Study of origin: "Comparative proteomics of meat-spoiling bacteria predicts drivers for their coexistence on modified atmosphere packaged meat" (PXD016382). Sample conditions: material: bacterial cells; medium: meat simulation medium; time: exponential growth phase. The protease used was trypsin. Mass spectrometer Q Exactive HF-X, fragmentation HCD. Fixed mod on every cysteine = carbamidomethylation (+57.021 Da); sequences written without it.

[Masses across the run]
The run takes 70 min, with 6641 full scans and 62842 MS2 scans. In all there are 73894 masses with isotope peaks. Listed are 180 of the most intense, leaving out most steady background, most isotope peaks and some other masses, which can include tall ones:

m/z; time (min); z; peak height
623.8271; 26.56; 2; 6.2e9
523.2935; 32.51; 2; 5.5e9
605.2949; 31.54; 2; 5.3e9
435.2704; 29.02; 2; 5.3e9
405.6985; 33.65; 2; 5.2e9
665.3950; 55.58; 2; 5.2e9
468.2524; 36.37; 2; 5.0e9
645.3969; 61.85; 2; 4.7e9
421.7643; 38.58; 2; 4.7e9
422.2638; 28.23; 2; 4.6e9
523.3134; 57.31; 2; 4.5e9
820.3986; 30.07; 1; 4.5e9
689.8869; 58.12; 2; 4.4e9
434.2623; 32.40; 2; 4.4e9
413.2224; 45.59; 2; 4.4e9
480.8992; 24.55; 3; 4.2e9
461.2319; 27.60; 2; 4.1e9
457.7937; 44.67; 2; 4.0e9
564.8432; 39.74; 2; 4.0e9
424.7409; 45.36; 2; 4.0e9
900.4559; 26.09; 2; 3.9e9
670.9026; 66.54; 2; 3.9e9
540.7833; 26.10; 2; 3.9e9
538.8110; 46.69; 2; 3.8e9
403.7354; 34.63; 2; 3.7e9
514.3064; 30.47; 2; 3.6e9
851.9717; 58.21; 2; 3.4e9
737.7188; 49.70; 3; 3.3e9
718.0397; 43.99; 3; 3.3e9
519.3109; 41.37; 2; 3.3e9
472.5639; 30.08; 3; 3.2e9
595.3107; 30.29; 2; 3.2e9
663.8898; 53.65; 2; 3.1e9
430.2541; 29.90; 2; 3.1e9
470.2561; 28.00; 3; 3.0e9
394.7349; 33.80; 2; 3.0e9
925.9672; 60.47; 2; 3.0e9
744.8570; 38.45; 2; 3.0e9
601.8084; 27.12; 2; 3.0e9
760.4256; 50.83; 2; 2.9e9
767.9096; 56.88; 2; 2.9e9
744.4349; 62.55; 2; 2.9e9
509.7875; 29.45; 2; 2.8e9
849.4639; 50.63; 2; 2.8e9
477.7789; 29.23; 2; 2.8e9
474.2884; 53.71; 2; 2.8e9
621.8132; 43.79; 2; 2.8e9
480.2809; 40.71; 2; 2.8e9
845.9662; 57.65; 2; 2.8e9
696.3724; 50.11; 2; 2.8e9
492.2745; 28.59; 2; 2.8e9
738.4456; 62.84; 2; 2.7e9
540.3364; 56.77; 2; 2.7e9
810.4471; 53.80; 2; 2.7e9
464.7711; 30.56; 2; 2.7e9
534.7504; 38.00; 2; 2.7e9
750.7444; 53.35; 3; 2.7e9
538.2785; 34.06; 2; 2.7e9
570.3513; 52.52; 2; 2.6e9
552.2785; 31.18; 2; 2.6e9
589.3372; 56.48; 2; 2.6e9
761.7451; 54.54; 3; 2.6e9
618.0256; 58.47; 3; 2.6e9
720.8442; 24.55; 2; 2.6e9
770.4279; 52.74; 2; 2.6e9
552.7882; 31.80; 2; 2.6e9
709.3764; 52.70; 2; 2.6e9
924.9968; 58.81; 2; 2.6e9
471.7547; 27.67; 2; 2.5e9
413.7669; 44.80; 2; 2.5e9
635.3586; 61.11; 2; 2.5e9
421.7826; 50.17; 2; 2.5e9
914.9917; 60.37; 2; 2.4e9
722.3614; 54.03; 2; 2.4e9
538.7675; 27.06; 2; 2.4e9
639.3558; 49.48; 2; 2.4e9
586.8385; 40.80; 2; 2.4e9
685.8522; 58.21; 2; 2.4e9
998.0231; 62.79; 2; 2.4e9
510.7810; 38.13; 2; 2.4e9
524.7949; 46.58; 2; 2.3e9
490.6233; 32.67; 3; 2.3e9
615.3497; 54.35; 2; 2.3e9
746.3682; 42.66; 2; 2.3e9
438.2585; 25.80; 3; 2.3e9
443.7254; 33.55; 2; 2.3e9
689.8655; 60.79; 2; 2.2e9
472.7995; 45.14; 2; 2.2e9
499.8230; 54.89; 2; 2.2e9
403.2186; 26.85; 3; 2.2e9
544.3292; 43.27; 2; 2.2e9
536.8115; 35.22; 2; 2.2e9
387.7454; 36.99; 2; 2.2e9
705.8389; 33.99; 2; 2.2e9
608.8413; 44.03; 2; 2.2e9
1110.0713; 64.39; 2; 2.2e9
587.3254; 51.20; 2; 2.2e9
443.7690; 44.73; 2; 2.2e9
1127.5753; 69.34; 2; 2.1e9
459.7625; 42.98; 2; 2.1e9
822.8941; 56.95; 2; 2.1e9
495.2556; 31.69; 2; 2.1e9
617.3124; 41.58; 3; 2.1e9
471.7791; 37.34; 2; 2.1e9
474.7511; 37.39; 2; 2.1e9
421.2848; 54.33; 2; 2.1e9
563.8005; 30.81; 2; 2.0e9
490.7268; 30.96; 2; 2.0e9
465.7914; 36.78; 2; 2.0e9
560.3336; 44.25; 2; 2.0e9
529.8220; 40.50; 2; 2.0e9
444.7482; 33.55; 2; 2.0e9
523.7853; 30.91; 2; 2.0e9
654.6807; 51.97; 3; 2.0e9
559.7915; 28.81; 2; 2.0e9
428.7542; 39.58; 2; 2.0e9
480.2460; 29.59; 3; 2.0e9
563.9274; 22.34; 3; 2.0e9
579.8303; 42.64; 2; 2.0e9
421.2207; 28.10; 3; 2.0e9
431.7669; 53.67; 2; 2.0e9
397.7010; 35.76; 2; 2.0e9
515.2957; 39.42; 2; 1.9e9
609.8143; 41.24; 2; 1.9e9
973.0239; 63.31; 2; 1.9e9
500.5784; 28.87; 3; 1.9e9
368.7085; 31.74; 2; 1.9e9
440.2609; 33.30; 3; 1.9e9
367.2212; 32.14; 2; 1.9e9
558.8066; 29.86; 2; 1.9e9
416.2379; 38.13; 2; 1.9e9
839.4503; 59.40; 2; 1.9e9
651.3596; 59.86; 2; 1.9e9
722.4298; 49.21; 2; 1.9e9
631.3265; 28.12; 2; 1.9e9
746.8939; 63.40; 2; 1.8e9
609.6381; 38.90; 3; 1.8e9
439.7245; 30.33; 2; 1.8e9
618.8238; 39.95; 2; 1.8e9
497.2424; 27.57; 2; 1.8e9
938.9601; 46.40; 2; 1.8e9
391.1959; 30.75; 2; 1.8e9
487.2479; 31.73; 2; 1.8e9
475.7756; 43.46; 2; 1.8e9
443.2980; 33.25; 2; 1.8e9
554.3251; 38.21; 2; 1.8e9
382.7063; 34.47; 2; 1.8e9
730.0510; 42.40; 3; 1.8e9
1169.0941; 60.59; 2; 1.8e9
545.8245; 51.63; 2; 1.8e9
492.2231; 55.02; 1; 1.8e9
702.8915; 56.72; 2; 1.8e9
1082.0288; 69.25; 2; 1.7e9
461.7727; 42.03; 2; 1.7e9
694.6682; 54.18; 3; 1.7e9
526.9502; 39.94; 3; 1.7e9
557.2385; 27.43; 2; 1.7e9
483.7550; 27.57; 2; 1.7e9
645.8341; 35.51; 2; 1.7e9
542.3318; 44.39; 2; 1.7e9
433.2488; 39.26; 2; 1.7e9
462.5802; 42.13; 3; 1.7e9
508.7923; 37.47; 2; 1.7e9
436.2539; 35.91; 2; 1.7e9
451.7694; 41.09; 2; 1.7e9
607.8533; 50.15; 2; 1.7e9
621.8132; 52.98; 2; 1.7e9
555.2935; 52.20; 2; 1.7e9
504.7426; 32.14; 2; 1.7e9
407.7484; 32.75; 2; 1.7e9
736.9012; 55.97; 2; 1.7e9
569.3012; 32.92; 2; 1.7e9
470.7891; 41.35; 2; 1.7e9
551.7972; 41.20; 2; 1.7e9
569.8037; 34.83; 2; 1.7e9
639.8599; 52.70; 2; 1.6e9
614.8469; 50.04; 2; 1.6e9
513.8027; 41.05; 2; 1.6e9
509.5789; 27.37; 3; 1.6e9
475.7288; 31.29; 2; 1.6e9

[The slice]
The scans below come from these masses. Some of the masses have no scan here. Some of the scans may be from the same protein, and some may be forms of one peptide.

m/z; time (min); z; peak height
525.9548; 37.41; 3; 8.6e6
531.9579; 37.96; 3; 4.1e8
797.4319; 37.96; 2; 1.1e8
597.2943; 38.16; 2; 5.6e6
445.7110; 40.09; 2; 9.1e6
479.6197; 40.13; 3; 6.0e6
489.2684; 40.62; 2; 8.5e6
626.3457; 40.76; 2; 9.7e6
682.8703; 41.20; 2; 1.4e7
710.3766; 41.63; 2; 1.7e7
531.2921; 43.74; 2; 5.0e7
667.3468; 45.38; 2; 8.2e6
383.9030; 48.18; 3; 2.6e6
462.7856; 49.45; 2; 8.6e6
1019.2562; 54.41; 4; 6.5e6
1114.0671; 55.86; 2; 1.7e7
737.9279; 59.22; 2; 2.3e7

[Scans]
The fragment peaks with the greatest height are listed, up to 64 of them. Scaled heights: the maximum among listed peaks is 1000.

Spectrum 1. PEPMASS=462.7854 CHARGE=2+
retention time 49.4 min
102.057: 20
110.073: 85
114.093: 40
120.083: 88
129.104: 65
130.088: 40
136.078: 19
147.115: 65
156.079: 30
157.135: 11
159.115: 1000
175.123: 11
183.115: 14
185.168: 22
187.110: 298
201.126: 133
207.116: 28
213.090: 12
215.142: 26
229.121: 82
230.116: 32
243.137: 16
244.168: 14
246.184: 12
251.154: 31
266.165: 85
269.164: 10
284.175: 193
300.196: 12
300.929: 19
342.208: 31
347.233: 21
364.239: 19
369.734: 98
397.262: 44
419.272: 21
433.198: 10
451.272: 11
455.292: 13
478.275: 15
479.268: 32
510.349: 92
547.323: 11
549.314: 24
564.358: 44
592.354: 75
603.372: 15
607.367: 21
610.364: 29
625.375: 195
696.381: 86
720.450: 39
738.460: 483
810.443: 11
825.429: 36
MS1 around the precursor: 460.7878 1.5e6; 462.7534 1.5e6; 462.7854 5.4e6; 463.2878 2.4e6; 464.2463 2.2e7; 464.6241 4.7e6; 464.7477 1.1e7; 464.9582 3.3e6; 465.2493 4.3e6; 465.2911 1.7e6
Matches:
1. SVLDLLHK [0.99]
Interpreted peaks:
immonium H 110.073
y1-H2O 129.104
y1-NH3 130.088
y1 147.115
a2 159.115
b2 187.110
LD-CO internal 201.126
LD internal 229.121
LH internal 251.154
y2-H2O 266.165
y2 284.175
b3 300.196
LDL internal 342.208
LLH internal 364.239
y6 2+ 369.734
y3 397.262
y7 2+ 419.272
LDLL internal 455.292
DLLH internal 479.268
y4 510.349
y5-H2O 607.367
y5 625.375
y6-H2O 720.450
y6 738.460

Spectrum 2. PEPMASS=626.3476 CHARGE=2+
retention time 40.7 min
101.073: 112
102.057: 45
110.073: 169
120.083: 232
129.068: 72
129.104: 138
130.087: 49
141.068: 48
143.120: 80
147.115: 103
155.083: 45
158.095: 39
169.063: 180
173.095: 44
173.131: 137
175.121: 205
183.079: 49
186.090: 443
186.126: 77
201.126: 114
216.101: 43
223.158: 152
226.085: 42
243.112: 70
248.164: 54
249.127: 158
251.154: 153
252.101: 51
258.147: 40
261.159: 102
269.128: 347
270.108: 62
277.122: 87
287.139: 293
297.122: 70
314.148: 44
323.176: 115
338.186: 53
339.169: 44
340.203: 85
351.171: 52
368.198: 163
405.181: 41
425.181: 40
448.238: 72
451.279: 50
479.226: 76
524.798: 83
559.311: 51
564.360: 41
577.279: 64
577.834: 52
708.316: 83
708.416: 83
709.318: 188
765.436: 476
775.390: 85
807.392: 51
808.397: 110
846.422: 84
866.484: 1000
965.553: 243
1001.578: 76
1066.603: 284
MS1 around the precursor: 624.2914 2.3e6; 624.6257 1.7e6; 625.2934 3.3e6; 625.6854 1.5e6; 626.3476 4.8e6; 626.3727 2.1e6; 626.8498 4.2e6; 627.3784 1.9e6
Matches:
1. GQTVTGGSILYR [0.99]
Interpreted peaks:
immonium Q 101.073
a2 158.095
b2-NH3 169.063
TV-CO internal 173.131
y1 175.121
b2 186.090
TV internal 201.126
TGG internal 216.101
VTG internal 258.147
b3-H2O 269.128
b3 287.139
y2 338.186
b4-H2O 368.198
y10-H2O 2+ 524.798
y4 564.360
y6 708.416
y7 765.436
y8 866.484
y9 965.553
y10 1066.603

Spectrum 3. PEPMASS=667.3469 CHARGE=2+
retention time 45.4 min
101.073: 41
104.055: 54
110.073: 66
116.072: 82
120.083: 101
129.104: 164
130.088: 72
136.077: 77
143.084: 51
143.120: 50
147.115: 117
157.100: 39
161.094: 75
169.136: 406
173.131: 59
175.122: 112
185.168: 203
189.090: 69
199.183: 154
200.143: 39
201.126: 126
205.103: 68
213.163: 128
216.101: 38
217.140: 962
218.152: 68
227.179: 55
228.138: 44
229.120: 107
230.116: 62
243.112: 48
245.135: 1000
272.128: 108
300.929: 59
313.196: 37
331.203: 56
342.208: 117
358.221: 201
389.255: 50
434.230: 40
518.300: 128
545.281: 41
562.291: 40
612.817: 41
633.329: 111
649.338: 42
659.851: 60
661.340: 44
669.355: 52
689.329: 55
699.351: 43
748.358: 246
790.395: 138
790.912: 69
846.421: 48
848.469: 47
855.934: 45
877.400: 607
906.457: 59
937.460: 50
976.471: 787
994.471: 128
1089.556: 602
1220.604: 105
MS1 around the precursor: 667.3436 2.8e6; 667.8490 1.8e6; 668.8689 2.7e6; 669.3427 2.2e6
Matches:
1. IMIVEDDETIR [0.99]
Interpreted peaks:
immonium M 104.055
y1 175.122
IV-CO internal 185.168
VE-CO internal 201.126
IV internal 213.163
a2 217.140
VE internal 229.120
b2 245.135
IVE internal 342.208
b3 358.221
y3 389.255
y4 518.300
y9 2+ 545.281
y5 633.329
y6 748.358
y7 877.400
y8 976.471
y9 1089.556
y10 1220.604

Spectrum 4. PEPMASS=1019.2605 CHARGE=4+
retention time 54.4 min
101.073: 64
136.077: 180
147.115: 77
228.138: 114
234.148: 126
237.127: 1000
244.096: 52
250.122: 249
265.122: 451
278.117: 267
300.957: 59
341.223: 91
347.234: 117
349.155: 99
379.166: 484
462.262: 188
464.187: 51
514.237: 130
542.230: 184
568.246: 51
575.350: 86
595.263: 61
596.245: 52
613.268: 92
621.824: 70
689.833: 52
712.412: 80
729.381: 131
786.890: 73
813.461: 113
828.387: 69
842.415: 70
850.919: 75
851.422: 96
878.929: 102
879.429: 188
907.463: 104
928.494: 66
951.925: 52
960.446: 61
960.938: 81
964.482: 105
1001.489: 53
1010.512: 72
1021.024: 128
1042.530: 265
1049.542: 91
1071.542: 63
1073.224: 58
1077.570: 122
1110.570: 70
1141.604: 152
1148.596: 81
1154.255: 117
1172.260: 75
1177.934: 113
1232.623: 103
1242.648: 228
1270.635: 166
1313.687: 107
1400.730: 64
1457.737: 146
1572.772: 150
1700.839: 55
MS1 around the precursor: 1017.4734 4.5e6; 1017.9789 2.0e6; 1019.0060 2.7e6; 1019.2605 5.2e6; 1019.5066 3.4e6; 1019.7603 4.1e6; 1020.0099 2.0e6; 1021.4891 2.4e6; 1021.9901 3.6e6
Matches:
1. TYNYADQATDAIQHNNVILNLQDGSATVNDTHIDLSK at M+1 [0.90]
Interpreted peaks:
immonium Q 101.073
immonium Y 136.077
y1 147.115
LN internal 228.138
y2 234.148
a2 237.127
DQ internal 244.096
YN-CO internal 250.122
b2 265.122
YN internal 278.117
ILN internal 341.223
y3 347.234
NYA internal 349.155
b3 379.166
y4 462.262
NYAD internal 464.187
a4 514.237
b4 542.230
y5 575.350
b5-H2O 595.263
b5-NH3 596.245
b5 613.268
y11 2+ 621.824
y6 712.412
y14 2+ 729.381
y15 2+ 786.890
y7 813.461
y16-NH3 2+ 842.415
y16 2+ 850.919
y16 2+ isotope 851.422
y17 2+ 907.463
y8 928.494
b17-NH3 2+ 951.925
b17 2+ 960.446
y18 2+ 964.482
y19 2+ 1021.024
y9 1042.530
y29 3+ 1049.542
y30 3+ 1073.224
y20 2+ 1077.570
y10 1141.604
y32 3+ 1154.255
y33 3+ 1177.934
y23-NH3 2+ 1232.623
y11 1242.648
y12 1313.687
y13 1400.730
y14 1457.737
y15 1572.772
y16 1700.839

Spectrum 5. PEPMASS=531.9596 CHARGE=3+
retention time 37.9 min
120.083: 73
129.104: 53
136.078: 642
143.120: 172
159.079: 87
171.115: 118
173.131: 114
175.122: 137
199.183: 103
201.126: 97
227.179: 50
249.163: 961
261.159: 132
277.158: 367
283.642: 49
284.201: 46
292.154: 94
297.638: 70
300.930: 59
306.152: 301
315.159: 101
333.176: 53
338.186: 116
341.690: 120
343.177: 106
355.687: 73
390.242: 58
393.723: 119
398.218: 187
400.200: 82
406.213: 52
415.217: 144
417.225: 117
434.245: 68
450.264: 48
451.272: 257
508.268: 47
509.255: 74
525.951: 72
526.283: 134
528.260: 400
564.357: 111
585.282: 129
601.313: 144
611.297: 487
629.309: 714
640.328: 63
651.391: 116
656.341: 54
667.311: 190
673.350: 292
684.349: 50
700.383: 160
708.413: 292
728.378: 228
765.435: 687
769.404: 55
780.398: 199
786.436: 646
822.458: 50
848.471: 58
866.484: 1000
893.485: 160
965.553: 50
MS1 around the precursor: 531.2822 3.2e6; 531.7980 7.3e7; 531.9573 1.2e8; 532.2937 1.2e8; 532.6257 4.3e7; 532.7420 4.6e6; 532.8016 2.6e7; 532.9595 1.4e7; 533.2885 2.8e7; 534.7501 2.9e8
Relative to scan 2, the neutral mass is about 342.18 Da heavier. Recurring here: that scan's y1, y2, y4, y6, y7, y8 and y9. Shifted by that mass: scan 2's b2 to 528.260 (b5 here), b3 to 629.309 (b6 here).
Matches:
1. RADGQTVTGGSILYR [0.99]
Interpreted peaks:
immonium Y 136.078
TG internal 159.079
TV-CO internal 173.131
y1 175.122
IL-CO internal 199.183
TV internal 201.126
IL internal 227.179
LY-CO internal 249.163
LY internal 277.158
b6-H2O 2+ 306.152
b6 2+ 315.159
y2 338.186
b3 343.177
b7-H2O 2+ 355.687
ILY internal 390.242
b4 400.200
b8-H2O 2+ 406.213
b8 2+ 415.217
y3-NH3 434.245
y3 451.272
precursor-H2O 3+ 525.951
precursor-NH3 3+ 526.283
b5 528.260
y4 564.357
a6 601.313
b6-H2O 611.297
b6 629.309
y5 651.391
a7 700.383
y6 708.413
b7 728.378
y7 765.435
y8-H2O 848.471
y8 866.484
y9 965.553
Probable co-eluting peptide: AVIIENYGGK, 2+, precursor 532.30. Ions: b2 171.115, y3 261.159, b3 284.201, y6 667.311, y7 780.398, y8 893.485

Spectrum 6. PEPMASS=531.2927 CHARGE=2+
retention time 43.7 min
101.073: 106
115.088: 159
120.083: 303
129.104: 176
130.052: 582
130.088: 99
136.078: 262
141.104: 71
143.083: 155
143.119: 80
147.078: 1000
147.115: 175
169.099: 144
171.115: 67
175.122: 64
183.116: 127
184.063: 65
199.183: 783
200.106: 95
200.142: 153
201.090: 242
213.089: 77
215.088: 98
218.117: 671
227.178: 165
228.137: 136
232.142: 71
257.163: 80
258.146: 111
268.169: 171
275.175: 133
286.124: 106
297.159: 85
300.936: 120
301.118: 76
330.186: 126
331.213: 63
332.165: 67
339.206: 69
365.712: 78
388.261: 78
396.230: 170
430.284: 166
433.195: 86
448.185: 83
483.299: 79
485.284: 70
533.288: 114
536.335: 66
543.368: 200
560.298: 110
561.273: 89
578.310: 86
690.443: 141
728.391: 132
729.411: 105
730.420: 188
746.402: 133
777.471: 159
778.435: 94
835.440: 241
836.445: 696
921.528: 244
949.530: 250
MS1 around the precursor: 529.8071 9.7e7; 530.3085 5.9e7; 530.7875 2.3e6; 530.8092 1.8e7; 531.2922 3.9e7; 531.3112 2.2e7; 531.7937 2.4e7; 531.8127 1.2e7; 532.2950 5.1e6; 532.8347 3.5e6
Matches:
1. QVSVYPAVAQ [0.55]
2. AM(ox)IVDQIQK [0.10]
3. something else [0.35]
Interpreted peaks under the best match:
y1-NH3 130.052
immonium Y 136.078
y1 147.078
a2 200.142
y2-NH3 201.090
y2 218.117
b2 228.137
b3-H2O 297.159
b4-H2O 396.230

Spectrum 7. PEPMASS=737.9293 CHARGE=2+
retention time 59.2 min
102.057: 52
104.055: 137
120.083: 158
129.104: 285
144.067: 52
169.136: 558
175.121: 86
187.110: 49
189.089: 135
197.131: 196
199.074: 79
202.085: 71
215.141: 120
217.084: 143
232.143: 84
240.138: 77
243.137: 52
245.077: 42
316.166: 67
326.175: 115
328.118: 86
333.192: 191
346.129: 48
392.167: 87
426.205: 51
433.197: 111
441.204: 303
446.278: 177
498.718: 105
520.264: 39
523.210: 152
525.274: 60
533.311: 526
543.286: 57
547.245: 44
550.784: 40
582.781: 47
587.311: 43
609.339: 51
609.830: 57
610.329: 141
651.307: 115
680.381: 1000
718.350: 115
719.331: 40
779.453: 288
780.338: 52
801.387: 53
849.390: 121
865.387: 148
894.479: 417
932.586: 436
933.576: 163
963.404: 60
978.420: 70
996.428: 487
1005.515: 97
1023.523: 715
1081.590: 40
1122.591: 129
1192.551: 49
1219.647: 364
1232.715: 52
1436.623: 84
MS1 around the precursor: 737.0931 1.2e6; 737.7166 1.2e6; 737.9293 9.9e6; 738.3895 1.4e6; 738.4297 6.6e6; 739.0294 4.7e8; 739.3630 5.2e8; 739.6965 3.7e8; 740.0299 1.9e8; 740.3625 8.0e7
Matches:
1. EISNVPILFISSR [0.90]
Interpreted peaks:
a1 102.057
immonium F 120.083
y1 175.121
a2 215.141
b2 243.137
b4-H2O 426.205
b5-H2O 525.274
b5 543.286
y5 609.339
y11 1232.715

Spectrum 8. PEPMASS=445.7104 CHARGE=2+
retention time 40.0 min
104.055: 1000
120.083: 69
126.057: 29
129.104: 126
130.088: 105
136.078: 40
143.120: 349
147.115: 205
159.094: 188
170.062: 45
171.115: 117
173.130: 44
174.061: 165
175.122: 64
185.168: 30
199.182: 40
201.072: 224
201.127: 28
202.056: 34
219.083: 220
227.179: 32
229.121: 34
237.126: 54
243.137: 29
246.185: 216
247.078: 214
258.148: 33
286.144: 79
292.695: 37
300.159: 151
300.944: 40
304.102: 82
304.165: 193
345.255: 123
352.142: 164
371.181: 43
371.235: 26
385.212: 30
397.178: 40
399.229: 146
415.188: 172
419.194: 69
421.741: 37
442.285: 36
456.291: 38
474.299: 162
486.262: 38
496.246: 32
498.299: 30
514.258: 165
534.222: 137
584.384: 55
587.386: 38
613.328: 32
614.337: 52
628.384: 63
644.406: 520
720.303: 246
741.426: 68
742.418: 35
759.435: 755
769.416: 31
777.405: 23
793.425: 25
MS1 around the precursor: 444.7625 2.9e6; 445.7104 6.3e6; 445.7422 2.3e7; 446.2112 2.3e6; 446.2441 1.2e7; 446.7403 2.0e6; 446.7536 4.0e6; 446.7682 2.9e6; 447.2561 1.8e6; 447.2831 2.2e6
Matches:
1. GLWDDER [0.80]
2. something else [0.20]
Interpreted peaks:
a2 143.120
immonium W 159.094
b2 171.115
y1 175.122
y2 304.165
y5-NH3 2+ 352.142
y3 419.194
y4 534.222
y5 720.303
Probable co-eluting peptide: MDGIEVVK, 2+, precursor 445.74. Ions: y1 147.115, y2 246.185, b2 247.078, b3 304.102, y3 345.255, y4 474.299, y5 587.386, y6 644.406, y7 759.435

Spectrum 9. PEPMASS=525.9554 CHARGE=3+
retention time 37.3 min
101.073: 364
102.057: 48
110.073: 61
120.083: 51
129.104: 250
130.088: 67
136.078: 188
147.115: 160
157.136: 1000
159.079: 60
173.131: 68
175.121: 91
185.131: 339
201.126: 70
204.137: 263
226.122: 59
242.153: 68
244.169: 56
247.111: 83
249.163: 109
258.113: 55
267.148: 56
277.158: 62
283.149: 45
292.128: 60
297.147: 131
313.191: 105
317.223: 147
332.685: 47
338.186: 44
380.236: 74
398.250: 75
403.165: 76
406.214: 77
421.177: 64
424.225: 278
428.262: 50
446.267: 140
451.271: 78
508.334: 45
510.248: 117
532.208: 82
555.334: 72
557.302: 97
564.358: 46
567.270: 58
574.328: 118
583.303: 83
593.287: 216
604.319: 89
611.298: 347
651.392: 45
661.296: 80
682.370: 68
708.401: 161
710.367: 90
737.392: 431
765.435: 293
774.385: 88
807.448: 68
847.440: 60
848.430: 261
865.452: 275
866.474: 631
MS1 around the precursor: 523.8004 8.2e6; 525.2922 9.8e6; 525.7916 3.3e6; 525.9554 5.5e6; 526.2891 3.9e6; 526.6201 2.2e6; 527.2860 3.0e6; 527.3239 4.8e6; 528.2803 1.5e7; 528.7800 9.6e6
Relative to scan 5, the neutral mass is about 18.01 Da lighter. Shared peaks include that scan's y1, y2, y3, y4, y5 and y7. Shifted by that mass, divided by the ion's charge: that scan's b5 to 510.248, b6 to 611.298, b7 to 710.367, b8 2+ to 406.214.
Matches:
1. RAD(-h2o)GQTVTGGSILYR [0.75]
2. RADGQT(-h2o)VTGGSILYR [0.05]
3. something else [0.20]
Interpreted peaks under the best match:
immonium Q 101.073
immonium Y 136.078
y1 175.121
b5-NH3 2+ 247.111
b6-H2O 2+ 297.147
y2 338.186
b8 2+ 406.214
y3 451.271
b5 510.248
y4 564.358
a6 583.303
b6-H2O 593.287
b6 611.298
y5 651.392
a7 682.370
b7 710.367
y7 765.435

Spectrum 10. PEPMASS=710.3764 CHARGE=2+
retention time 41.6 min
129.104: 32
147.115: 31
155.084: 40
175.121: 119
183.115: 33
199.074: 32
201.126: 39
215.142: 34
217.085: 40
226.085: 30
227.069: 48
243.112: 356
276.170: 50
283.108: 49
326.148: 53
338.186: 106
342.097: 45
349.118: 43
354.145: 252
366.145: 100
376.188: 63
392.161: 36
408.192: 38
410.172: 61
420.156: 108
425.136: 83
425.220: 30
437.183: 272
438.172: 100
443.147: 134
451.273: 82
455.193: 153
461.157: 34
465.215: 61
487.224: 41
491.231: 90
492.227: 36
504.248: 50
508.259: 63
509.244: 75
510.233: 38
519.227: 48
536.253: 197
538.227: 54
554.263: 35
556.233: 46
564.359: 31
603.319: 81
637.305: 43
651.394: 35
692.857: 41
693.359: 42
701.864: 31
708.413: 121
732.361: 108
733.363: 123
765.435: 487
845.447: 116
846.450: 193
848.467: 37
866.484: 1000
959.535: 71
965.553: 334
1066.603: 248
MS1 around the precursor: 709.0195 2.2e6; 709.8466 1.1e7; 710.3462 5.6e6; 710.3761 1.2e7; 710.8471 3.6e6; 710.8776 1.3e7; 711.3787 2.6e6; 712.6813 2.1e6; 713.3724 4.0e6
Relative to scan 2, this peptide measures about 168.06 Da heavier. The peaks in common include scan 2's y1, y2, y4, y6, y7, y8, y9 and y10. Shifted by that mass: scan 2's b2 to 354.145 (b4 here), b3 to 455.193 (b5 here).
Matches:
1. AD(-h2o)GQTVTGGSILYR [0.85]
2. something else [0.15]
Interpreted peaks:
y1 175.121
TV-H2O internal 183.115
TV internal 201.126
b3 226.085
D(-h2o)GQ internal 283.108
a4 326.148
y2 338.186
b4 354.145
b5-H2O 437.183
b5-NH3 438.172
y3 451.273
b5 455.193
b6-H2O 536.253
b6 554.263
y4 564.359
b7-H2O 637.305
y5 651.394
precursor-NH3 2+ 701.864
y6 708.413
y7 765.435
y8-H2O 848.467
y8 866.484
y9 965.553
y10 1066.603

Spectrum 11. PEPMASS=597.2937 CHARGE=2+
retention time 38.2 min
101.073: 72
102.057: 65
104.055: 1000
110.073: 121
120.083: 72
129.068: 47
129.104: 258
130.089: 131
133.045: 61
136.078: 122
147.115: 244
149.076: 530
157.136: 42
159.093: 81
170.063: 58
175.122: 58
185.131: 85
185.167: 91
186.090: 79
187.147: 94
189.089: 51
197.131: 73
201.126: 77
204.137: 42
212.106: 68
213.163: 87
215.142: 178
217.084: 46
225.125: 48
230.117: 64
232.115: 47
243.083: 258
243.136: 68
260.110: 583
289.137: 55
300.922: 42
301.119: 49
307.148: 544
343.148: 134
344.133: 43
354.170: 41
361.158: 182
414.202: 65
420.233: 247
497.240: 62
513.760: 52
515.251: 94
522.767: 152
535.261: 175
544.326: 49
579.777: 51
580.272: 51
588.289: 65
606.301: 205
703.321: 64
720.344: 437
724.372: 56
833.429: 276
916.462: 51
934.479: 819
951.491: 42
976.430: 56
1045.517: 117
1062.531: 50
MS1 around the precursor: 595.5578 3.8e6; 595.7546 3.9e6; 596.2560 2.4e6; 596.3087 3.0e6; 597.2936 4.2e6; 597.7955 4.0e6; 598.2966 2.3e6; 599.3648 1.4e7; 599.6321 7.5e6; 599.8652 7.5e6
Matches:
1. MQTLNADICK [0.99]
Interpreted peaks:
immonium Q 101.073
immonium M 104.055
y1-H2O 129.104
y1-NH3 130.089
immonium C(cam) 133.045
y1 147.115
NA internal 186.090
TL-CO internal 187.147
TL-H2O internal 197.131
QT-H2O internal 212.106
TL internal 215.142
QT internal 230.117
a2 232.115
b2-NH3 243.083
b2 260.110
y2-H2O 289.137
NAD internal 301.119
y2 307.148
b3-H2O 343.148
b3-NH3 344.133
b3 361.158
LNAD internal 414.202
y3 420.233
y9-H2O 2+ 522.767
y4 535.261
b5 588.289
y5 606.301
y6-NH3 703.321
y6 720.344
y7 833.429
y8-H2O 916.462
y8 934.479
y9-NH3 1045.517
y9 1062.531

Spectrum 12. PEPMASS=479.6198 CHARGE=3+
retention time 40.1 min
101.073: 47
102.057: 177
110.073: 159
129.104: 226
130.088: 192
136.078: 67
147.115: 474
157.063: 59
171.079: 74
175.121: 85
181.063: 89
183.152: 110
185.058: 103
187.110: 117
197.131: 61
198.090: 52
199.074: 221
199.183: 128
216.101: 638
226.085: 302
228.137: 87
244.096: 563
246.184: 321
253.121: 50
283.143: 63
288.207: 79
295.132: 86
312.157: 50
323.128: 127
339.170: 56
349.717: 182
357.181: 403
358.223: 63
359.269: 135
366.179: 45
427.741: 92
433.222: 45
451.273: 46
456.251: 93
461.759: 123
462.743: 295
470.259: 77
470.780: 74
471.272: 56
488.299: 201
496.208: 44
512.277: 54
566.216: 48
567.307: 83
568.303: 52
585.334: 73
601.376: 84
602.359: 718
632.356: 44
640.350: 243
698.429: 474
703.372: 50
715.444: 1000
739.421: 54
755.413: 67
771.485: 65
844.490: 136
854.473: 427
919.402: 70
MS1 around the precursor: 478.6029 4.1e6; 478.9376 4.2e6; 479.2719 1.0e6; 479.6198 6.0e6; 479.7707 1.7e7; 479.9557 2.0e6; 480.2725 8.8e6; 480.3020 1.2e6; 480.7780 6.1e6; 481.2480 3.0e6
Matches:
1. KASAPGQVPIAELR [0.90]
Interpreted peaks:
immonium Q 101.073
immonium E 102.057
y1 175.121
b5 2+ 228.137
y2 288.207
y6 2+ 349.717
y5 601.376
b7 640.350
y6 698.429
b8 739.421

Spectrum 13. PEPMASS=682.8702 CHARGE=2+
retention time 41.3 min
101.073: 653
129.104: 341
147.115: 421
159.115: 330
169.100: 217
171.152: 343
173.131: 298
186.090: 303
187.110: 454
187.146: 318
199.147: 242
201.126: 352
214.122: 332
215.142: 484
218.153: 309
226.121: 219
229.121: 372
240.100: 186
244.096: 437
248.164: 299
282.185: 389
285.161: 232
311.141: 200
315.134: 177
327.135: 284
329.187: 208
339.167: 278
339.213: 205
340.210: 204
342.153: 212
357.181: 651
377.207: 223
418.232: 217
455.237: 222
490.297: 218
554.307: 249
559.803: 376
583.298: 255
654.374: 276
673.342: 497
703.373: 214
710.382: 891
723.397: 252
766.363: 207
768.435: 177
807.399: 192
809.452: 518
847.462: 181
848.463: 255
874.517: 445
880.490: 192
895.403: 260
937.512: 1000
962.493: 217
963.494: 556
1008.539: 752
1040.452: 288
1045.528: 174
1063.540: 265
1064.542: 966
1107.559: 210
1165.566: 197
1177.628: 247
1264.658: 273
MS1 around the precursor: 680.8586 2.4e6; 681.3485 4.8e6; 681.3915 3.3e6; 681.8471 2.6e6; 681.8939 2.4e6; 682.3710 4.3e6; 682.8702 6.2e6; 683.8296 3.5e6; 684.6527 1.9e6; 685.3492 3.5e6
Matches:
1. IDQAGAVGYIETK [0.90]
Interpreted peaks:
immonium Q 101.073
y1-H2O 129.104
y1 147.115
a2 201.126
b2 229.121
y2 248.164
GAVG internal 285.161
DQA internal 315.134
a3 329.187
b3 357.181
y3 377.207
y4 490.297
y11-H2O 2+ 559.803
y6 710.382
y7 809.452
y8 880.490
y9 937.512

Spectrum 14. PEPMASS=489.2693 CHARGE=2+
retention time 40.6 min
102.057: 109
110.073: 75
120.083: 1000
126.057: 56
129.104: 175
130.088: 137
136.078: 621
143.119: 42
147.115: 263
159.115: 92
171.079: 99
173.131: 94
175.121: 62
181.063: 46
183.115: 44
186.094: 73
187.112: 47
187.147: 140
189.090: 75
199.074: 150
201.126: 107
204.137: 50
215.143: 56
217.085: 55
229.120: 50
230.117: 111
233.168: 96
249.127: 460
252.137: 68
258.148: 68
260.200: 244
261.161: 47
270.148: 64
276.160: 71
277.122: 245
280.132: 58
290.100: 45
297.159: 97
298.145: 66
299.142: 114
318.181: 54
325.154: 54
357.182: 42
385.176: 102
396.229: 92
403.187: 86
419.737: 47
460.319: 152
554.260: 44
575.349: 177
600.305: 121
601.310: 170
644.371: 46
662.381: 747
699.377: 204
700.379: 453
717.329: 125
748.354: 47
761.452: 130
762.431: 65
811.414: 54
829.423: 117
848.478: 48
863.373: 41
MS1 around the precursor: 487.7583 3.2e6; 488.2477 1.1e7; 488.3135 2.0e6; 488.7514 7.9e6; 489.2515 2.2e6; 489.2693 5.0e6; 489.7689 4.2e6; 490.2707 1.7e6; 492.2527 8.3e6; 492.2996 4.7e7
Matches:
1. ESVSDSLLK [0.99]
Interpreted peaks:
a1 102.057
y1-H2O 129.104
y1-NH3 130.088
y1 147.115
a2 189.090
b2-H2O 199.074
b2 217.085
y2 260.200
SDS internal 290.100
b3-H2O 298.145
b4-H2O 385.176
b4 403.187
y4 460.319
y5 575.349
y6-H2O 644.371
y6 662.381
y7 761.452
y8 848.478

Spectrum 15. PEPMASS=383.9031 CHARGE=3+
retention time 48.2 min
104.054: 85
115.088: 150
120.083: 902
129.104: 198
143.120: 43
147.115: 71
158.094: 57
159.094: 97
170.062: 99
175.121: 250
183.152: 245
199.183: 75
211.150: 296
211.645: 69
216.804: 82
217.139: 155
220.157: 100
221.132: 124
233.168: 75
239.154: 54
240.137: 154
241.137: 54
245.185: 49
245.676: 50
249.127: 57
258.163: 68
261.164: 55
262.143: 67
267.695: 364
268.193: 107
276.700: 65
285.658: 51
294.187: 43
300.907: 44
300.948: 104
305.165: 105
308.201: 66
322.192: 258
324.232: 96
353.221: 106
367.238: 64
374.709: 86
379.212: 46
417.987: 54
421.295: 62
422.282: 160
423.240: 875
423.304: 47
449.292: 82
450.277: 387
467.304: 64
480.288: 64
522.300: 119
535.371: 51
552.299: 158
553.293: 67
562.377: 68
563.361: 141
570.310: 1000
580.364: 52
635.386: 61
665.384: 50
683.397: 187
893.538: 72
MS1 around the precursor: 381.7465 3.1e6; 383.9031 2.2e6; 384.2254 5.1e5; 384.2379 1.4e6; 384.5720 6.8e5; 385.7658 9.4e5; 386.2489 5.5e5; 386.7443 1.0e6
Matches:
1. QKPILFTFR [0.99]
Interpreted peaks:
immonium F 120.083
y1-NH3 158.094
y1 175.121
FT-CO internal 221.132
LF-CO internal 233.168
b2-H2O 239.154
b2-NH3 240.137
FT internal 249.127
LF internal 261.164
y4 2+ 285.658
y2-NH3 305.165
y2 322.192
PIL internal 324.232
y3 423.240
b4-H2O 449.292
b4-NH3 450.277
b4 467.304
y4-H2O 552.299
b5-H2O 562.377
b5-NH3 563.361
y4 570.310
y5-H2O 665.384
y5 683.397
y7 893.538

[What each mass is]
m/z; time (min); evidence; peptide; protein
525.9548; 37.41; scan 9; RAD(-h2o)GQTVTGGSILYR (site uncertain); rpmA
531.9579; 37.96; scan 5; RADGQTVTGGSILYR; rpmA
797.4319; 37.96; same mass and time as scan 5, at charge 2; RADGQTVTGGSILYR; rpmA
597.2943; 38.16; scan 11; MQTLNADICK; aroD
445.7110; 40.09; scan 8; GLWDDER (uncertain); Response regulator transcription factor (A0AAW9K7A6), if the peptide is right
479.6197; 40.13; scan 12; KASAPGQVPIAELR; aroD
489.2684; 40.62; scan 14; ESVSDSLLK; Response regulator transcription factor (A0AAW9K7A6)
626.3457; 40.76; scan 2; GQTVTGGSILYR; rpmA
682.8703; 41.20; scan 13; IDQAGAVGYIETK; Response regulator transcription factor (A0AAW9K7A6)
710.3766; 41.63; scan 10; AD(-h2o)GQTVTGGSILYR; rpmA
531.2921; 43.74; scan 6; QVSVYPAVAQ (uncertain); rpmA, if the peptide is right
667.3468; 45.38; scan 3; IMIVEDDETIR; Response regulator transcription factor (A0AAW9K7A6)
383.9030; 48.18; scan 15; QKPILFTFR; aroD
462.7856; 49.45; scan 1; SVLDLLHK; aroD
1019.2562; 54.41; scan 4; TYNYADQATDAIQHNNVILNLQDGSATVNDTHIDLSK at M+1; Response regulator transcription factor (A0AAW9K7A6)
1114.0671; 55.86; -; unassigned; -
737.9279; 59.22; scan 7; EISNVPILFISSR; Response regulator transcription factor (A0AAW9K7A6)

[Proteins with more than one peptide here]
- Scans 1, 11, 12 and 15: 4 peptides of 3-dehydroquinate dehydratase (aroD, A0AAW9JTN6). These scans cover residues 74-82, 161-170 and 230-251 of its 253 residues.
- Scans 2, 5, 9 and 10: 3 peptides of Large ribosomal subunit protein bL27 (rpmA, A0AAW9K7Q0). These scans cover residues 33-47 of its 95 residues. Scan 6 may belong here too.
- Scans 3, 4, 7, 13 and 14: 5 peptides of Response regulator transcription factor (RAK27_15770, A0AAW9K7A6). These scans cover residues 4-23, 69-81, 119-155 and 204-216 of its 224 residues. Scan 8 may belong here too.